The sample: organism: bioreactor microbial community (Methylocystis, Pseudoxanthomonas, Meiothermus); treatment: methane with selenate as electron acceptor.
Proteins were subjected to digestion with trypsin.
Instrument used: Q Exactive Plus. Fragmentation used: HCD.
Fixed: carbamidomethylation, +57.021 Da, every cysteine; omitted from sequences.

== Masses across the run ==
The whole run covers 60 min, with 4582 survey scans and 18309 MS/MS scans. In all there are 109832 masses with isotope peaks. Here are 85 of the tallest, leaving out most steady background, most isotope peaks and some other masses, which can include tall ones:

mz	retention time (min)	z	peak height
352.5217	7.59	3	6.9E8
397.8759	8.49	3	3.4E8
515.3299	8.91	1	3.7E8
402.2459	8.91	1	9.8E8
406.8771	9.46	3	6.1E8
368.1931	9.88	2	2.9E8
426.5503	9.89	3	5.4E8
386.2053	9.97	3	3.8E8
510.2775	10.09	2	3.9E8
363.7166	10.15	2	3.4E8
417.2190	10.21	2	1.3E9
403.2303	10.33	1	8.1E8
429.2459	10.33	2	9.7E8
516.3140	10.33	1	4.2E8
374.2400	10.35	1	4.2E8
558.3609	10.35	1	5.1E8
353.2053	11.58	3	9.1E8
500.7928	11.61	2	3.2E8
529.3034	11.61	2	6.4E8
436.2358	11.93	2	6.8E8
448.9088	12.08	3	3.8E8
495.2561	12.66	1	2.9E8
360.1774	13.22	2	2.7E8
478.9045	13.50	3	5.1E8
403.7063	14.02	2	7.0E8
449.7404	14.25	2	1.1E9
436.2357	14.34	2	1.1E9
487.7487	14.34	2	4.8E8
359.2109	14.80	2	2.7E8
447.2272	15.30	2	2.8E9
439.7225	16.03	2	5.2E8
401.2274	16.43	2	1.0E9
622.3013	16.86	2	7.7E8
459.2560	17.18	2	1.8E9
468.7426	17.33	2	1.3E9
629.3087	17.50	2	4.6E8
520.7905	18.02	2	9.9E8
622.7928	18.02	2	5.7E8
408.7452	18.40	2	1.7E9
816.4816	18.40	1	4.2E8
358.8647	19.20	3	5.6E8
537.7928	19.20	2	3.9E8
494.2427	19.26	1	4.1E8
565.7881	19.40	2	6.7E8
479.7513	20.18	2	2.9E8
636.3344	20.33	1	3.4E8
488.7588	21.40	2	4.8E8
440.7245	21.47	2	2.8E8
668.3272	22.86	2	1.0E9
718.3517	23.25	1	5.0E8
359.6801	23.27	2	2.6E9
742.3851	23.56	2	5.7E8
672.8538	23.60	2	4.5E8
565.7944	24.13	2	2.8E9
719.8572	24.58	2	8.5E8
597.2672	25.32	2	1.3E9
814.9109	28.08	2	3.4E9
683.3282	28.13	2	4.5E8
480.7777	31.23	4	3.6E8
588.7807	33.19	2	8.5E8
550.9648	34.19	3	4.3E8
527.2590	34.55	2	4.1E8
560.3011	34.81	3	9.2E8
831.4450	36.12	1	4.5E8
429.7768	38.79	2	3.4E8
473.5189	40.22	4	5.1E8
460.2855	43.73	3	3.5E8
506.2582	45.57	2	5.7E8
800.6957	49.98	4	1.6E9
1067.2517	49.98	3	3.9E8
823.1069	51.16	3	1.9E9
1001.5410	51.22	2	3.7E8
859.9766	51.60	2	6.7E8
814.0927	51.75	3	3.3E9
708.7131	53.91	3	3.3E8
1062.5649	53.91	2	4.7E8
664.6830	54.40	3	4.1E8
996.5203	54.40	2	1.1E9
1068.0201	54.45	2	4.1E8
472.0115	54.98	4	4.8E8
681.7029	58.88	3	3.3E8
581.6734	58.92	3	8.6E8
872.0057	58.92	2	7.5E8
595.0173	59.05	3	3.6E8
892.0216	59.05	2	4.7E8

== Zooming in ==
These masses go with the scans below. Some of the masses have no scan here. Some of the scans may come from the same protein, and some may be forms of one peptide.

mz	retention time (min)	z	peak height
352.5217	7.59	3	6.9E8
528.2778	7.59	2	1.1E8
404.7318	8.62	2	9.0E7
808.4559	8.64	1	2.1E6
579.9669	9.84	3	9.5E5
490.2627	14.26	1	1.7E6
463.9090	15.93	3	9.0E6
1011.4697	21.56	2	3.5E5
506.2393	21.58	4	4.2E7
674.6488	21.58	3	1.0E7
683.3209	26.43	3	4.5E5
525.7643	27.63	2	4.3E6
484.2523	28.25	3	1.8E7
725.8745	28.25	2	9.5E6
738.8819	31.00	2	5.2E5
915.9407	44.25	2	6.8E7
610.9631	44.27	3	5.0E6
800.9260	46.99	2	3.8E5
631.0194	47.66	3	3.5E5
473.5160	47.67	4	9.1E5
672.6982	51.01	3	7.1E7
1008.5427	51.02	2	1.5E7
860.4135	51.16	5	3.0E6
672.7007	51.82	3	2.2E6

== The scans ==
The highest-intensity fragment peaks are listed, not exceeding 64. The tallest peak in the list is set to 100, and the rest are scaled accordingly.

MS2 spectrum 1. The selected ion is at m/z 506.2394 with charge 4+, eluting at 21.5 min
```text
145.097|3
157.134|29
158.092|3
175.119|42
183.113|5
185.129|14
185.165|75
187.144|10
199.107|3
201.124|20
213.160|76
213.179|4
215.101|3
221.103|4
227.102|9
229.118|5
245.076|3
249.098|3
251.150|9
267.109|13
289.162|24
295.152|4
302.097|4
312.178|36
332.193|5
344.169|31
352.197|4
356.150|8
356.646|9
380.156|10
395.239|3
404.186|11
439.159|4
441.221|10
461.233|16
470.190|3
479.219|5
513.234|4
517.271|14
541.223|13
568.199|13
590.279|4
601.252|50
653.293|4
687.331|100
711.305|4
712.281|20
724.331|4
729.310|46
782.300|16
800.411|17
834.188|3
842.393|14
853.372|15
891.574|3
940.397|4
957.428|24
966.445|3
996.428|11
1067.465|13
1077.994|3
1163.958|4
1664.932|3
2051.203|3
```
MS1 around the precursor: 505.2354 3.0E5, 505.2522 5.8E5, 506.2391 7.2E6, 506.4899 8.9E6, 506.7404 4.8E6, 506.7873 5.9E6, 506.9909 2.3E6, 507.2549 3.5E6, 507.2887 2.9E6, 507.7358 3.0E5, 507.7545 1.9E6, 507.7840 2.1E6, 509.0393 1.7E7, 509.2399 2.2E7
Interpreted peaks:
- y1, 175.12
- y2, 312.18
- y3, 441.22
- y4, 601.25
- y5, 729.31
- y6, 842.39
- y7, 957.43
- y7++, 479.22
- b2, 185.13
- b9, 966.45
- y1-NH3, 158.09
- y2-NH3, 295.15
- y5-H2O, 711.31
- y5-NH3, 712.28
- y5-H2O++, 356.15
- y5-NH3++, 356.65
- y7-NH3, 940.40
- a2, 157.13
- EGD internal, 302.10
- TLH internal, 352.20
- HEGD internal, 439.16
ID: LATLHEGDEVDIQCEHR (prob. 0.99)
Protein: Uncharacterized protein (LMG27198_48390, A0A9W6GZ85, Methylocystis echinoides)

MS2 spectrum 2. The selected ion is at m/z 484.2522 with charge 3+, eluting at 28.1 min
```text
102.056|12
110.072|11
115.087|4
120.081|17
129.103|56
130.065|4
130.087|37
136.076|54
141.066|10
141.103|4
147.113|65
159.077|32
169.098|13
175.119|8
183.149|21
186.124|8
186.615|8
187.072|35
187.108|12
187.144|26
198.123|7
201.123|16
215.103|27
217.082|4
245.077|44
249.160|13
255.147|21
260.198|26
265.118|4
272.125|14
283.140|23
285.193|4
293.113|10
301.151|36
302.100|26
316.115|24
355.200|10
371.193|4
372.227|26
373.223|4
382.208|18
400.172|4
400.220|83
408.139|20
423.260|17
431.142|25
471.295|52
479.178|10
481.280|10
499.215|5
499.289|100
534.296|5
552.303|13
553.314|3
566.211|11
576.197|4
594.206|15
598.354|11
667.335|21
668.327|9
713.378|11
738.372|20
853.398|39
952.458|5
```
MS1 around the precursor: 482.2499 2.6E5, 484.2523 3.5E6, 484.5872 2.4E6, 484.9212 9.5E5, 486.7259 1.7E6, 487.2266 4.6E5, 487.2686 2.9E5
Interpreted peaks:
- y1, 147.11
- y2, 260.20
- y3, 423.26
- y4, 552.30
- y5, 667.34
- y6, 738.37
- y7, 853.40
- y8, 952.46
- b2, 186.12
- b3, 301.15
- b4, 400.22
- b5, 499.29
- b6, 598.35
- b7, 713.38
- y1-H2O, 129.10
- y1-NH3, 130.09
- y4-H2O, 534.30
- b2-NH3, 169.10
- b3-H2O, 283.14
- b4-H2O, 382.21
- b5-H2O, 481.28
- a4, 372.23
- a5, 471.30
- DA-CO internal, 159.08
- DA internal, 187.07
- DV-CO internal, 187.11
- DV internal, 215.10
- DE-CO internal, 217.08
- DE internal, 245.08
- EY-CO internal, 265.12
- GDV internal, 272.13
- EY internal, 293.11
- DAD internal, 302.10
- ADE internal, 316.12
- GDVV internal, 371.19
- DEY internal, 408.14
- DADE internal, 431.14
- ADEY internal, 479.18
- Imm-E, 102.06
- Imm-Y, 136.08
ID: KGDVVVDADEYIK (prob. 0.99)
Protein: Acetyl-CoA C-acetyltransferase (F7D13_03975, A0ABX6EH20, Methylocystis rosea)

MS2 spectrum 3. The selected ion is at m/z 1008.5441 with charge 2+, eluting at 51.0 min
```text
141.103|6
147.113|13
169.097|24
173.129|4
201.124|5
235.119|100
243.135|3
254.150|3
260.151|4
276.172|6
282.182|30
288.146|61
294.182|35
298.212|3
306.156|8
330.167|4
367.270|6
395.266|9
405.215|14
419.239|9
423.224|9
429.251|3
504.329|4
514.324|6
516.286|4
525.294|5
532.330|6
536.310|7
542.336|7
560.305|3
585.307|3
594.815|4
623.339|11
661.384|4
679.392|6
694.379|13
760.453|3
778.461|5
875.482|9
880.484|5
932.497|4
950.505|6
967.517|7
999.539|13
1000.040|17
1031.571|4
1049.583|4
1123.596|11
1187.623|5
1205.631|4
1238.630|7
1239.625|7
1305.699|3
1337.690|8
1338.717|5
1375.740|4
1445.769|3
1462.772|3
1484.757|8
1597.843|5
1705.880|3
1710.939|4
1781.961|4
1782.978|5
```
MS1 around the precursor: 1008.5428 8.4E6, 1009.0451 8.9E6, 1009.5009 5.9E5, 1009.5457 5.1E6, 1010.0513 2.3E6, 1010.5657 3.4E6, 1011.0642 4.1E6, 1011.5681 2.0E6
Interpreted peaks:
- y1, 147.11
- y2, 294.18
- y3, 423.22
- y4, 536.31
- y5, 623.34
- y6, 694.38
- y8, 880.48
- y9, 967.52
- y11, 1123.60
- y12, 1238.63
- y13, 1337.69
- y14, 1484.76
- y15, 1597.84
- y16, 1710.94
- y17, 1781.96
- b2, 235.12
- b3, 306.16
- b4, 419.24
- b5, 532.33
- b6, 679.39
- b7, 778.46
- b9, 950.51
- b10, 1049.58
- b10++, 525.29
- y2-H2O, 276.17
- y3-H2O, 405.22
- b3-H2O, 288.15
- b5-H2O, 514.32
- b6-H2O, 661.38
- b7-H2O, 760.45
- b8-H2O, 875.48
- b9-H2O, 932.50
- b10-H2O, 1031.57
- b10-H2O++, 516.29
- b12-H2O, 1205.63
- b14-H2O, 1375.74
- b15-H2O, 1462.77
- a5, 504.33
- parent-H2O++, 999.54
- parent-NH3++, 1000.04
- PA-CO internal, 141.10
- PA internal, 169.10
- SL-CO internal, 173.13
- SL internal, 201.12
- LE internal, 243.14
- PAL internal, 282.18
- ALL internal, 298.21
- SLE internal, 330.17
- PALL internal, 395.27
- PALLF internal, 542.34
- y12 isotope, 1239.63
- y17 isotope, 1782.98
ID: HPALLFVDGVSSVASLEFK (prob. 0.99)
Protein: Serine--glyoxylate aminotransferase (EHO51_12220, A0A3G8M626, Methylocystis rosea)

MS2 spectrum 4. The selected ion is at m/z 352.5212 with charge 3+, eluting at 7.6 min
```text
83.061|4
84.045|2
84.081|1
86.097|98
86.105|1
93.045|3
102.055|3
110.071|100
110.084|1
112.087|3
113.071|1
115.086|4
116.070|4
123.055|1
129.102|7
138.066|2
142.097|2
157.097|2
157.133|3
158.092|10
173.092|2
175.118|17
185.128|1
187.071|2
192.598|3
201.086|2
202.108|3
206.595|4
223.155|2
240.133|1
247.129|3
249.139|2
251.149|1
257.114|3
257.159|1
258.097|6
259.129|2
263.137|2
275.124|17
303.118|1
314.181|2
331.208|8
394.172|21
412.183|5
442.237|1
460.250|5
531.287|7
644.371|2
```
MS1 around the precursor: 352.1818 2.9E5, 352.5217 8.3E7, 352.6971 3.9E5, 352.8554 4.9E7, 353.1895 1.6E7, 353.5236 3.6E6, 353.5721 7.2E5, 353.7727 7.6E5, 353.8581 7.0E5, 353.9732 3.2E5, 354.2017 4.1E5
Interpreted peaks:
- y1, 175.12
- y3, 331.21
- y4, 460.25
- y5, 531.29
- y6, 644.37
- b2, 275.12
- b2++, 138.07
- b3, 412.18
- b3++, 206.60
- b4++, 263.14
- y1-NH3, 158.09
- y2-NH3, 257.16
- y3-NH3, 314.18
- y4-H2O, 442.24
- b2-H2O, 257.11
- b3-H2O, 394.17
- a2, 247.13
- GV-CO internal, 129.10
- GV internal, 157.10
- LA-CO internal, 157.13
- AE-CO internal, 173.09
- LA internal, 185.13
- EG internal, 187.07
- AE internal, 201.09
- HL-CO internal, 223.16
- HL internal, 251.15
- Imm-E-H2O, 84.05
- Imm-L/I, 86.10
- Imm-E, 102.06
- Imm-H, 110.07
- Imm-R-NH3, 112.09
ID: HHHLAEGVR (prob. 0.99)
Protein: Serine--glyoxylate aminotransferase (EHO51_12220, A0A3G8M626, Methylocystis rosea)

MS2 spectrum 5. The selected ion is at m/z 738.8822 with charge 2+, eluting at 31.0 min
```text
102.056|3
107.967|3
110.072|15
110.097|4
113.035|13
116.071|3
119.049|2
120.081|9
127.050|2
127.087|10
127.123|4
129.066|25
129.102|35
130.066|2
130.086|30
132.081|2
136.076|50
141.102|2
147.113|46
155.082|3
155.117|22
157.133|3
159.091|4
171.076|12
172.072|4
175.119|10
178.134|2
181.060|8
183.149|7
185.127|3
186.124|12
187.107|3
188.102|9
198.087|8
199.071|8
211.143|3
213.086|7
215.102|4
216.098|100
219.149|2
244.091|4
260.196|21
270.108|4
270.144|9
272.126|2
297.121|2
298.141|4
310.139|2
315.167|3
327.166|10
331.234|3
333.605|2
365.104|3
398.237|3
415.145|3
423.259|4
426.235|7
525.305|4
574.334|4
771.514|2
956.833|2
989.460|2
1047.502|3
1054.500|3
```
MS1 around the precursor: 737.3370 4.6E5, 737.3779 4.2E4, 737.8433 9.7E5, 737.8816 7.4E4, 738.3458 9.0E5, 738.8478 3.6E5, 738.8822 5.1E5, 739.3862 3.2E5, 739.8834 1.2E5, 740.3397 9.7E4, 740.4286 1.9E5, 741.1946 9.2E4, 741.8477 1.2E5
Against scan 2, the neutral mass is about 26.02 Da heavier. Shared peaks include scan 2's y1, y2 and y3. Moved by the same mass: that scan's b3 to 327.17, b4 to 426.24, b5 to 525.31.
Interpreted peaks:
- y1, 147.11
- y2, 260.20
- y3, 423.26
- b1, 155.12
- b3, 327.17
- b4, 426.24
- b5, 525.31
- b10, 1054.50
- y1-H2O, 129.10
- y1-NH3, 130.09
- b3-NH3, 310.14
- a1, 127.12
- a4, 398.24
- GDV internal, 272.13
- Imm-E, 102.06
- Imm-Y, 136.08
ID: (+26.02)-KGDVVVDADEYIK (prob. 0.60)
Protein: Acetyl-CoA C-acetyltransferase (F7D13_03975, A0ABX6EH20, Methylocystis rosea), if the peptide is right

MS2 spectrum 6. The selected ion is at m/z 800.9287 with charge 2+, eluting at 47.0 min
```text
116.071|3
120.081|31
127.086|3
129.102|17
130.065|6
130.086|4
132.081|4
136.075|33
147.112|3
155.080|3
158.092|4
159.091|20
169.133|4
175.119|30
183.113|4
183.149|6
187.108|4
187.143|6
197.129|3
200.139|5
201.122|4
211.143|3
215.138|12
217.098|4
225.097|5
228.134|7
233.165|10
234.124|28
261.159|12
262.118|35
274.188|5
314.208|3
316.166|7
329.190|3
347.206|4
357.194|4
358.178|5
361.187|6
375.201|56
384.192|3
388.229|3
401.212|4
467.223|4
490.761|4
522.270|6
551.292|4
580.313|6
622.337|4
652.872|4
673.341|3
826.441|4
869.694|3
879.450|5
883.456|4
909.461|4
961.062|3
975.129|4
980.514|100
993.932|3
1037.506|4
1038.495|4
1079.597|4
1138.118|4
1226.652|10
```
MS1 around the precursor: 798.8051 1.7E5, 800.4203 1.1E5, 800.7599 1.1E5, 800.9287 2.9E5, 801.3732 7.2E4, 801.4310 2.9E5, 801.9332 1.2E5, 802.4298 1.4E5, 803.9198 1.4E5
Interpreted peaks: nothing assigned
ID: no peptide assigned

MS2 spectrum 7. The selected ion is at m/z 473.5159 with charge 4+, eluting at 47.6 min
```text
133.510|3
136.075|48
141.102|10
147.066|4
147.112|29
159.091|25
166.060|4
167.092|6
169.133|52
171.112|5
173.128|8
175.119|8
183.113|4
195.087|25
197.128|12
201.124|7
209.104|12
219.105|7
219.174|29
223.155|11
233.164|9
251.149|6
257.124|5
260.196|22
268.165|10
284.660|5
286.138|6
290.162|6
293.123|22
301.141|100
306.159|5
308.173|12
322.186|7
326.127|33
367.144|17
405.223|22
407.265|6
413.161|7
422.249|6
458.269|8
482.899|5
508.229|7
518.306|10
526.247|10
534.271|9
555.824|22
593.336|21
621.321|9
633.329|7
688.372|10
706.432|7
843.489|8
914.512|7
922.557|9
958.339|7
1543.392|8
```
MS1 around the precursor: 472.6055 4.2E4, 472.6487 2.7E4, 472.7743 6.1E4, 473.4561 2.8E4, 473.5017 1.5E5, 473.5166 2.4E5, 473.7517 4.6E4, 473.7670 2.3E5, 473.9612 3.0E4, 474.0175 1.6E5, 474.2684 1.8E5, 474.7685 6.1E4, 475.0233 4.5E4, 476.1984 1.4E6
Interpreted peaks:
- y1, 147.11
- y2, 260.20
- y3, 407.27
- y4, 593.34
- y5, 706.43
- y6, 843.49
- y6++, 422.25
- y7, 914.51
- y9++, 555.82
- b3, 326.13
- b5, 526.25
- b5-H2O, 508.23
- b6-H2O, 621.32
- APV internal, 268.17
- GHI internal, 308.17
- AHI internal, 322.19
- PVAH internal, 405.22
- PVAHI internal, 518.31
- Imm-W, 159.09
ID: MGHISLAAPVAHIWFLK (prob. 0.99)
Protein: DNA-directed RNA polymerase subunit beta' (rpoC, A0ABX6EFV5, Methylocystis rosea)

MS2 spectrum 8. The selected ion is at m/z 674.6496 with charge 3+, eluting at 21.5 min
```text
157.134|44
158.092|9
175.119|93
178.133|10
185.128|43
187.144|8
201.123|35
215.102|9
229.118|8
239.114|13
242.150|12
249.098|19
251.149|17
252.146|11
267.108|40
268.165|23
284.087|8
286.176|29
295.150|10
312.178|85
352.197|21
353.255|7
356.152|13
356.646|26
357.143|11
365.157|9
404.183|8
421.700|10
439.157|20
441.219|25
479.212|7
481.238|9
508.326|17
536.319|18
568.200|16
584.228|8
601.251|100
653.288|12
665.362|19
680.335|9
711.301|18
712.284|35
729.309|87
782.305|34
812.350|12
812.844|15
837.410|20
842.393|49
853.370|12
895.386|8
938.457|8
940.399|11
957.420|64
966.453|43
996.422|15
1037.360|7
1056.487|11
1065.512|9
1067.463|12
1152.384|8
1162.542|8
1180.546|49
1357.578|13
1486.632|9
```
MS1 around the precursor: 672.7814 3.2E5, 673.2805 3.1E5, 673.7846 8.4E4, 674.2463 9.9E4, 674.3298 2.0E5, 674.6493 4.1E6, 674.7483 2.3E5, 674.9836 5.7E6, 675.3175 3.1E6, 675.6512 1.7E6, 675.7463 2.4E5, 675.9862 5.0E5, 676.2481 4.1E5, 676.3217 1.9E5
Same neutral mass as scan 1, at another charge and at about the same time. The peaks in common include that scan's y1, y2, y3, y4, y5, y6, y7 and y7++.
Interpreted peaks:
- y1, 175.12
- y2, 312.18
- y3, 441.22
- y4, 601.25
- y5, 729.31
- y5++, 365.16
- y6, 842.39
- y6++, 421.70
- y7, 957.42
- y7++, 479.21
- y8, 1056.49
- y11, 1357.58
- y12, 1486.63
- y13++, 812.35
- b2, 185.13
- b3, 286.18
- b5, 536.32
- b6, 665.36
- b8, 837.41
- b9, 966.45
- b10, 1065.51
- b11, 1180.55
- y1-NH3, 158.09
- y2-NH3, 295.15
- y4-NH3, 584.23
- y5-H2O, 711.30
- y5-NH3, 712.28
- y5-H2O++, 356.15
- y5-NH3++, 356.65
- y7-NH3, 940.40
- b3-H2O, 268.17
- b11-H2O, 1162.54
- a2, 157.13
- a5, 508.33
- a9, 938.46
- EV-CO internal, 201.12
- VD internal, 215.10
- EV internal, 229.12
- HE-CO internal, 239.11
- IQ internal, 242.15
- HE-H2O internal, 249.10
- LH internal, 251.15
- HE internal, 267.11
- TLH internal, 352.20
- HEGD internal, 439.16
- TLHE internal, 481.24
- y13++ isotope, 812.84
ID: LATLHEGDEVDIQCEHR (prob. 0.99)
Protein: Uncharacterized protein (LMG27198_48390, A0A9W6GZ85, Methylocystis echinoides)

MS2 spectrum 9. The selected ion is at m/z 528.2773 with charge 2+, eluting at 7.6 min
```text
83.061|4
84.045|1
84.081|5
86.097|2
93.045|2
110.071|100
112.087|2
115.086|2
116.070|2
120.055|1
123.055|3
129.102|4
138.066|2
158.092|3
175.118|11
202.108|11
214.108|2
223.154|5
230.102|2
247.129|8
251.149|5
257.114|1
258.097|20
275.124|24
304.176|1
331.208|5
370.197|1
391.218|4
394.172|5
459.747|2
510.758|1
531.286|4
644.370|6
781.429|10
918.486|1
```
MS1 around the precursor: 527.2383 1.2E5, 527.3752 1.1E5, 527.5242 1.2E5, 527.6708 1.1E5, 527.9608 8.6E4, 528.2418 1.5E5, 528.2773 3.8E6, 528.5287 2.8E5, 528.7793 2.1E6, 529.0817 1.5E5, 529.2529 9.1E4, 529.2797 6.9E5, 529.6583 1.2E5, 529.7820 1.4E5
Same neutral mass as scan 4, at another charge and at about the same time. The peaks in common include that scan's b2, y1, y3, y5 and y6.
Interpreted peaks:
- y1, 175.12
- y3, 331.21
- y5, 531.29
- y6, 644.37
- y7, 781.43
- y7++, 391.22
- y8, 918.49
- y8++, 459.75
- b2, 275.12
- y1-NH3, 158.09
- b2-H2O, 257.11
- b3-H2O, 394.17
- a2, 247.13
- HL-CO internal, 223.15
- HL internal, 251.15
- Imm-E-H2O, 84.05
- Imm-L/I, 86.10
- Imm-H, 110.07
- Imm-R-NH3, 112.09
ID: HHHLAEGVR (prob. 0.99)
Protein: Serine--glyoxylate aminotransferase (EHO51_12220, A0A3G8M626, Methylocystis rosea)

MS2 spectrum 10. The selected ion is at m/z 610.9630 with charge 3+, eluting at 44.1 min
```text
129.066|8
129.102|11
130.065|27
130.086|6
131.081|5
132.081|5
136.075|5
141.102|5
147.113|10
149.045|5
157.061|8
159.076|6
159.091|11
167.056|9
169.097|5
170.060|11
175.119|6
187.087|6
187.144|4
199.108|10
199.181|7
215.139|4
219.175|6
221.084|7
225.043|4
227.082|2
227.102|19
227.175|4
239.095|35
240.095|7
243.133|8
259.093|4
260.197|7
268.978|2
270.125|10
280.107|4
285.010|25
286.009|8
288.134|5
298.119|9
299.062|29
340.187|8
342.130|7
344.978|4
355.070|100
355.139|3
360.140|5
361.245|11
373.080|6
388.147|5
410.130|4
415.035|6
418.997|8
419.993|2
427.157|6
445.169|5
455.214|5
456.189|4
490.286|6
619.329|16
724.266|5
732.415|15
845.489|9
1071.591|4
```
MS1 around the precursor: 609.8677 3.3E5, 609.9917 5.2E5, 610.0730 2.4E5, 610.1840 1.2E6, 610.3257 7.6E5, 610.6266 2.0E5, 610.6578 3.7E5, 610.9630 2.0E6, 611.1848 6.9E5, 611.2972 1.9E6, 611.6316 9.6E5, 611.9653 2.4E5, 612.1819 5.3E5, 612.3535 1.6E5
Interpreted peaks:
- y1, 147.11
- y2, 260.20
- y3, 361.25
- y4, 490.29
- y5, 619.33
- y6, 732.42
- y9, 1071.59
- y1-H2O, 129.10
- y1-NH3, 130.09
- b2-H2O, 298.12
- b3-H2O, 355.14
- b4-H2O, 456.19
- a2, 288.13
- Imm-W, 159.09
ID: EWGTGNDPELIEETLK (prob. 0.99)
Protein: Serine--glyoxylate aminotransferase (EHO51_12220, A0A3G8M626, Methylocystis rosea)

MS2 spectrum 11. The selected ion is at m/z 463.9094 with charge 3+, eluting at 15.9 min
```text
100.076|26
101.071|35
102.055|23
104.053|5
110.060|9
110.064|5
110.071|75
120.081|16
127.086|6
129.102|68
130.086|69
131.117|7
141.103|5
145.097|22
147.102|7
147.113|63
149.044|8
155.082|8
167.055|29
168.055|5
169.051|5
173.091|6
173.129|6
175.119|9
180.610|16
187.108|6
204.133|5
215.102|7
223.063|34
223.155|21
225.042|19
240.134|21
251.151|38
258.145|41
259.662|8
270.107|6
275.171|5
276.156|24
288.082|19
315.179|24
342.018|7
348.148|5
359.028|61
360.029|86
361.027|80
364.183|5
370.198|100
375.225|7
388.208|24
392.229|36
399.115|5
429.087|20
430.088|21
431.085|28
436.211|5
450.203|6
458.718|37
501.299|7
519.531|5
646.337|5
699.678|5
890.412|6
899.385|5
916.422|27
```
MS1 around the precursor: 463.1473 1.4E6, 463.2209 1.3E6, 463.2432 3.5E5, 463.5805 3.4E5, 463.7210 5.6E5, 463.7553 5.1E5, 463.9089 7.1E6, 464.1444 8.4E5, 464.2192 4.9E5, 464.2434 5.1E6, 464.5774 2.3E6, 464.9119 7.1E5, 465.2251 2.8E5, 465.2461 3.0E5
Interpreted peaks:
- y1, 147.11
- y2, 276.16
- y3, 375.23
- y6, 646.34
- b2, 251.15
- b3, 388.21
- b4, 501.30
- b5++, 315.18
- b8, 916.42
- b8++, 458.72
- y1-H2O, 129.10
- y1-NH3, 130.09
- y2-H2O, 258.15
- y8-H2O++, 436.21
- b3-H2O, 370.20
- b6-NH3++, 364.18
- b8-NH3, 899.39
- b8-NH3++, 450.20
- a2, 223.16
- DV-CO internal, 187.11
- DV internal, 215.10
- DGD internal, 288.08
- Imm-Q, 101.07
- Imm-E, 102.06
- Imm-H, 110.07
ID: HIHLQDGDVVEK (prob. 0.99)
Protein: DNA-directed RNA polymerase subunit beta' (rpoC, A0ABX6EFV5, Methylocystis rosea)

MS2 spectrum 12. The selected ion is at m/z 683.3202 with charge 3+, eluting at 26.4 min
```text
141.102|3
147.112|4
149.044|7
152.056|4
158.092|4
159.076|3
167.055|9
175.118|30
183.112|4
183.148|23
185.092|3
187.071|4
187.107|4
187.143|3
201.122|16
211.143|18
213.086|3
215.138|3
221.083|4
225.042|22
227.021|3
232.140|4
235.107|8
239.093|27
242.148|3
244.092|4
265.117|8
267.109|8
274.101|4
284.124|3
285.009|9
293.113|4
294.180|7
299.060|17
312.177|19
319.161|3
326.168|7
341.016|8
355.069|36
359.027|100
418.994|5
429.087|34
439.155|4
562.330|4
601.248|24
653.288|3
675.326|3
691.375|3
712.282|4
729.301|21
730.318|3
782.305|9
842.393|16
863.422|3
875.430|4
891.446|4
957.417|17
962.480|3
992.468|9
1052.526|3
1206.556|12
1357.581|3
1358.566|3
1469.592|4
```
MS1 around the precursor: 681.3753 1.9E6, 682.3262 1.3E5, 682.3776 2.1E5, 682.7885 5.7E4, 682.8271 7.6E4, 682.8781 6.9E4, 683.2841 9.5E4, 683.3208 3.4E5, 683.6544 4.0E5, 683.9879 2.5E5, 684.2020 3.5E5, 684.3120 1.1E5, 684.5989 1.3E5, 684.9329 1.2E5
Relative to scan 1, the neutral mass is about 26.01 Da heavier. The peaks in common include scan 1's y1, y2, y4, y5, y6 and y7. Shifted by that mass: that scan's b2 to 211.14, b9 to 992.47.
Interpreted peaks:
- y1, 175.12
- y2, 312.18
- y4, 601.25
- y5, 729.30
- y6, 842.39
- y7, 957.42
- y11, 1357.58
- b2, 211.14
- b5, 562.33
- b6, 691.38
- b8, 863.42
- b9, 992.47
- b11, 1206.56
- y1-NH3, 158.09
- y5-NH3, 712.28
- y12-NH3, 1469.59
- b3-H2O, 294.18
- a2, 183.15
- HEGD internal, 439.16
ID: (+26.02)-LATLHEGDEVDIQCEHR (prob. 0.85)
Protein: Uncharacterized protein (LMG27198_48390, A0A9W6GZ85, Methylocystis echinoides)

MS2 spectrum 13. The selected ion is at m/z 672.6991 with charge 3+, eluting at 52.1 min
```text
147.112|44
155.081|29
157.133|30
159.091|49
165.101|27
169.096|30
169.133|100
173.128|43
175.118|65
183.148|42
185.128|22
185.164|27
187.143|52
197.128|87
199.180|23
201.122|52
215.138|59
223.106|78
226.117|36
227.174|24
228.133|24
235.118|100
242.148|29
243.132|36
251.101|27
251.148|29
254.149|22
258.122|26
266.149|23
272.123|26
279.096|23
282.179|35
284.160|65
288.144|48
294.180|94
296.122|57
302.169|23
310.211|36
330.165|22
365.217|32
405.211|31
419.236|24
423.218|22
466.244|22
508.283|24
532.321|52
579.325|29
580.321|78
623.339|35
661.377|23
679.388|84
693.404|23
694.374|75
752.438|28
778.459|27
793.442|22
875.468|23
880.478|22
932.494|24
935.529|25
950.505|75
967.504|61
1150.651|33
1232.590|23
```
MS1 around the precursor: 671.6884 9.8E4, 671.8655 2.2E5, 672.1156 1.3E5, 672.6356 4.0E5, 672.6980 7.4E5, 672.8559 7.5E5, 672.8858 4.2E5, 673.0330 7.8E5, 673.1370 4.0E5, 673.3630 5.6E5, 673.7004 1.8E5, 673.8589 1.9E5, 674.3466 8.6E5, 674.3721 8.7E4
Same neutral mass as scan 3, in a different charge state. Shared peaks include scan 3's b9, y1, y2, y3, y5, y6, y8 and y9.
Interpreted peaks:
- y1, 147.11
- y2, 294.18
- y3, 423.22
- y5, 623.34
- y6, 694.37
- y7, 793.44
- y8, 880.48
- y9, 967.50
- b2, 235.12
- b4, 419.24
- b5, 532.32
- b6, 679.39
- b7, 778.46
- b9, 950.51
- y3-H2O, 405.21
- b3-H2O, 288.14
- b6-H2O, 661.38
- b8-H2O, 875.47
- b9-H2O, 932.49
- VDG internal, 272.12
- PAL internal, 282.18
- SLE internal, 330.17
ID: HPALLFVDGVSSVASLEFK (prob. 0.99)
Protein: Serine--glyoxylate aminotransferase (EHO51_12220, A0A3G8M626, Methylocystis rosea)

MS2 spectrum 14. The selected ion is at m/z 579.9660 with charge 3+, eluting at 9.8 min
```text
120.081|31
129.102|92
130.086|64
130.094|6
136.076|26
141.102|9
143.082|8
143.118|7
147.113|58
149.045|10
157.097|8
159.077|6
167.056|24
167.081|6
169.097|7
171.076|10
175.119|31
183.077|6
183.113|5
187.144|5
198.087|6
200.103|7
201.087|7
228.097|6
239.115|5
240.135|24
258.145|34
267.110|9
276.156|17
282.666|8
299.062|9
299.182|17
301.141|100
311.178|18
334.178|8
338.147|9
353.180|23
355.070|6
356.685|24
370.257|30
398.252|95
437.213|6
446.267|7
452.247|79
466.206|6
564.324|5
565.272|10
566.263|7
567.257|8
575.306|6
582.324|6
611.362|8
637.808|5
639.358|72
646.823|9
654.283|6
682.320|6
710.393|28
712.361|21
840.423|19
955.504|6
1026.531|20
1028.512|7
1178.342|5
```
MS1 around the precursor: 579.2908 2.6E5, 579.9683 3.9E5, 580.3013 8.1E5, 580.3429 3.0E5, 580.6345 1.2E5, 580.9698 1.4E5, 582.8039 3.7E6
Interpreted peaks:
- y1, 147.11
- y2, 276.16
- y4, 446.27
- y5, 575.31
- y6, 712.36
- y6++, 356.69
- y8, 840.42
- y10, 1028.51
- b3, 299.18
- b4, 398.25
- b7, 639.36
- b8, 710.39
- b11, 955.50
- b12, 1026.53
- b14++, 646.82
- y1-H2O, 129.10
- y1-NH3, 130.09
- y2-H2O, 258.15
- b6-H2O, 564.32
- b6-H2O++, 282.67
- b7-H2O++, 311.18
- b14-H2O++, 637.81
- a4, 370.26
- a7, 611.36
- AA internal, 143.08
- AS internal, 159.08
- EA-H2O internal, 183.08
- EA internal, 201.09
- HE-CO internal, 239.12
- HE internal, 267.11
- AHE internal, 338.15
- HEAV internal, 437.21
ID: RAAVPSGASTGAHEAVEK (prob. 0.99)
Protein: Enolase (eno, A0A9W6GRQ9, Methylocystis echinoides)

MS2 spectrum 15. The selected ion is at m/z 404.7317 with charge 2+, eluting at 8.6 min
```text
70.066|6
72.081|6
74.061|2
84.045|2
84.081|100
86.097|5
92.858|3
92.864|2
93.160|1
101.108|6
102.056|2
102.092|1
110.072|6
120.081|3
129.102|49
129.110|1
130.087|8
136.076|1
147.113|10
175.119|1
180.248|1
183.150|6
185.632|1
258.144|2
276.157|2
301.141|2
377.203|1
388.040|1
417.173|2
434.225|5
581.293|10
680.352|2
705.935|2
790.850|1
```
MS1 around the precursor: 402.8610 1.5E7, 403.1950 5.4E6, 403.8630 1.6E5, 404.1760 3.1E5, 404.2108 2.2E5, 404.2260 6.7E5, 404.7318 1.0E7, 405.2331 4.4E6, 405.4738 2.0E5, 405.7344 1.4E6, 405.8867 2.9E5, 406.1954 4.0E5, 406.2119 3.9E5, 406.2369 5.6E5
Interpreted peaks:
- y1, 147.11
- y2, 276.16
- y3, 377.20
- y4, 434.23
- y5, 581.29
- y1-H2O, 129.10
- y1-NH3, 130.09
- y2-H2O, 258.14
- a1, 101.11
- Imm-V, 72.08
- Imm-T, 74.06
- Imm-E-H2O, 84.05
- Imm-K-NH3, 84.08
- Imm-E, 102.06
- Imm-F, 120.08
ID: KVFGTEK (prob. 0.99)
Protein: a variant or close relative of Serine--glyoxylate aminotransferase (EHO51_12220, A0A3G8M626, Methylocystis rosea)

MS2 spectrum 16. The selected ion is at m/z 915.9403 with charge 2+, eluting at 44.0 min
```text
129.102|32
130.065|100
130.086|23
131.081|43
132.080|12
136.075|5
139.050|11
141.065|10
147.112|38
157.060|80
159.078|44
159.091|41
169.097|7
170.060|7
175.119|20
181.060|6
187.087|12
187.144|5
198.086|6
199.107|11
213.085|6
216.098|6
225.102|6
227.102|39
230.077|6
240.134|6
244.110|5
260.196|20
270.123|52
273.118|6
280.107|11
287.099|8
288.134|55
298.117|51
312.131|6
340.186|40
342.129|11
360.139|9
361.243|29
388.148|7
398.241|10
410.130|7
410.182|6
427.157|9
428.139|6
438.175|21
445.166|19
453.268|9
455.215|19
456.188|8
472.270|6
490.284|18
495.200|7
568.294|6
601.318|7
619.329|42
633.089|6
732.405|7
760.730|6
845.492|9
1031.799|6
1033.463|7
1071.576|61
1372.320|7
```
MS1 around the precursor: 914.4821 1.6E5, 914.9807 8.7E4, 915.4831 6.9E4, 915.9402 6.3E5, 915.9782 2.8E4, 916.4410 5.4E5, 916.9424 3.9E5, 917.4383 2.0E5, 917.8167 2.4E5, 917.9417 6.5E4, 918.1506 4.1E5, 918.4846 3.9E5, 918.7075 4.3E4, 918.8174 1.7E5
The same neutral mass as scan 10, in a different charge state and at about the same time. The peaks in common include scan 10's y1, y2, y3, y4, y5, y6 and y9.
Interpreted peaks:
- y1, 147.11
- y2, 260.20
- y3, 361.24
- y4, 490.28
- y5, 619.33
- y6, 732.41
- y7, 845.49
- y9, 1071.58
- y1-H2O, 129.10
- y1-NH3, 130.09
- y4-H2O, 472.27
- y5-H2O, 601.32
- b2-H2O, 298.12
- b4-H2O, 456.19
- a2, 288.13
- GTG-H2O internal, 198.09
- GTG internal, 216.10
- TGN internal, 273.12
- GND internal, 287.10
- PEL internal, 340.19
- DPE internal, 342.13
- EET internal, 360.14
- PELI internal, 453.27
- DPEL internal, 455.22
- Imm-W, 159.09
ID: EWGTGNDPELIEETLK (prob. 0.99)
Protein: Serine--glyoxylate aminotransferase (EHO51_12220, A0A3G8M626, Methylocystis rosea)

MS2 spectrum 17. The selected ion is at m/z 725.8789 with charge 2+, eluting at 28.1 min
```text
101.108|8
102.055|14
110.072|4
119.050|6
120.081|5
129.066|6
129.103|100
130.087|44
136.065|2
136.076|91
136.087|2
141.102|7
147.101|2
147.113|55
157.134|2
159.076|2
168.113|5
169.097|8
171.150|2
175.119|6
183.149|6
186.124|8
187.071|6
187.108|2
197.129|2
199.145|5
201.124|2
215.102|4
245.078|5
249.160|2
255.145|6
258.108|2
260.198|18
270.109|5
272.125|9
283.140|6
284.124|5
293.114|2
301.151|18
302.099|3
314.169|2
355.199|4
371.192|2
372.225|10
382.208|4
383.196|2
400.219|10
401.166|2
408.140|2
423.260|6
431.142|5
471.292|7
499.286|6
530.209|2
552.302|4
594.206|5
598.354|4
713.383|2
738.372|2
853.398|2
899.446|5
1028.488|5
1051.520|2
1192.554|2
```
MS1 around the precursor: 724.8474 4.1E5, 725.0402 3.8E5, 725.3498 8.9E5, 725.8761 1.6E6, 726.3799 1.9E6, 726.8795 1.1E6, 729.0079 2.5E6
The same neutral mass as scan 2, in a different charge state and at about the same time. Recurring here: that scan's b6, b7, y1, y2, y3, y4, y6 and y7.
Interpreted peaks:
- y1, 147.11
- y2, 260.20
- y3, 423.26
- y4, 552.30
- y6, 738.37
- y7, 853.40
- y9, 1051.52
- b2, 186.12
- b3, 301.15
- b4, 400.22
- b5, 499.29
- b6, 598.35
- b7, 713.38
- b9, 899.45
- b10, 1028.49
- y1-H2O, 129.10
- y1-NH3, 130.09
- b2-H2O, 168.11
- b2-NH3, 169.10
- b3-H2O, 283.14
- b3-NH3, 284.12
- b4-H2O, 382.21
- b4-NH3, 383.20
- a1, 101.11
- a4, 372.23
- a5, 471.29
- DA-CO internal, 159.08
- VV-CO internal, 171.15
- DA internal, 187.07
- DV-CO internal, 187.11
- VV internal, 199.15
- DV internal, 215.10
- DE internal, 245.08
- GDV internal, 272.13
- EY internal, 293.11
- DAD internal, 302.10
- DVV internal, 314.17
- GDVV internal, 371.19
- VDAD internal, 401.17
- DEY internal, 408.14
- DADE internal, 431.14
- Imm-E, 102.06
- Imm-Y, 136.08
ID: KGDVVVDADEYIK (prob. 0.90)
Protein: Acetyl-CoA C-acetyltransferase (F7D13_03975, A0ABX6EH20, Methylocystis rosea)

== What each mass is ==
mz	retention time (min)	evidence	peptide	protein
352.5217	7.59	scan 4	HHHLAEGVR	Serine--glyoxylate aminotransferase (A0A3G8M626)
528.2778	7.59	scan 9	HHHLAEGVR	Serine--glyoxylate aminotransferase (A0A3G8M626)
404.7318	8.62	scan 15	KVFGTEK	a variant or close relative of Serine--glyoxylate aminotransferase (A0A3G8M626)
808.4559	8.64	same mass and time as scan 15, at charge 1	KVFGTEK	a variant or close relative of Serine--glyoxylate aminotransferase (A0A3G8M626)
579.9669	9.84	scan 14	RAAVPSGASTGAHEAVEK	eno
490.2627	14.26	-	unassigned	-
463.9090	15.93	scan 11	HIHLQDGDVVEK	rpoC
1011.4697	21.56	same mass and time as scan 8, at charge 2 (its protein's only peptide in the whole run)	LATLHEGDEVDIQCEHR	Uncharacterized protein (A0A9W6GZ85) (rests on one peptide)
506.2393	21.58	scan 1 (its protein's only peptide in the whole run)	LATLHEGDEVDIQCEHR	Uncharacterized protein (A0A9W6GZ85) (rests on one peptide)
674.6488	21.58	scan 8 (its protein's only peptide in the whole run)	LATLHEGDEVDIQCEHR	Uncharacterized protein (A0A9W6GZ85) (rests on one peptide)
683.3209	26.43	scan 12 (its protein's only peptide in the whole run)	(+26.02)-LATLHEGDEVDIQCEHR	Uncharacterized protein (A0A9W6GZ85) (rests on one peptide)
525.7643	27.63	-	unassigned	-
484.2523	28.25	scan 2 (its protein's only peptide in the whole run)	KGDVVVDADEYIK	Acetyl-CoA C-acetyltransferase (A0ABX6EH20) (rests on one peptide)
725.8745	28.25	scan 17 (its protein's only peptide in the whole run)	KGDVVVDADEYIK	Acetyl-CoA C-acetyltransferase (A0ABX6EH20) (rests on one peptide)
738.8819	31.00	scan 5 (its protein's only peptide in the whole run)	(+26.02)-KGDVVVDADEYIK (uncertain)	Acetyl-CoA C-acetyltransferase (A0ABX6EH20), if the peptide is right (rests on one peptide)
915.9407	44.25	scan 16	EWGTGNDPELIEETLK	Serine--glyoxylate aminotransferase (A0A3G8M626)
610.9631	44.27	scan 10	EWGTGNDPELIEETLK	Serine--glyoxylate aminotransferase (A0A3G8M626)
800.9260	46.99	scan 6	unassigned	-
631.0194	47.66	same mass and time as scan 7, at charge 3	MGHISLAAPVAHIWFLK	rpoC
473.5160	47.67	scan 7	MGHISLAAPVAHIWFLK	rpoC
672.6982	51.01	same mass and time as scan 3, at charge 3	HPALLFVDGVSSVASLEFK	Serine--glyoxylate aminotransferase (A0A3G8M626)
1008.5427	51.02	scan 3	HPALLFVDGVSSVASLEFK	Serine--glyoxylate aminotransferase (A0A3G8M626)
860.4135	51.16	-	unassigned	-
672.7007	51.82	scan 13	HPALLFVDGVSSVASLEFK	Serine--glyoxylate aminotransferase (A0A3G8M626)

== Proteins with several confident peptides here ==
- Scans 3, 4, 9, 10, 13, 15 and 16: 4 peptides of Serine--glyoxylate aminotransferase (EHO51_12220, A0A3G8M626, Methylocystis rosea) or of its close relatives.
- Scans 7 and 11: 2 peptides of DNA-directed RNA polymerase subunit beta' (rpoC, A0ABX6EFV5, Methylocystis rosea). These scans cover residues 104-120 and 1190-1201 of its 1392 residues.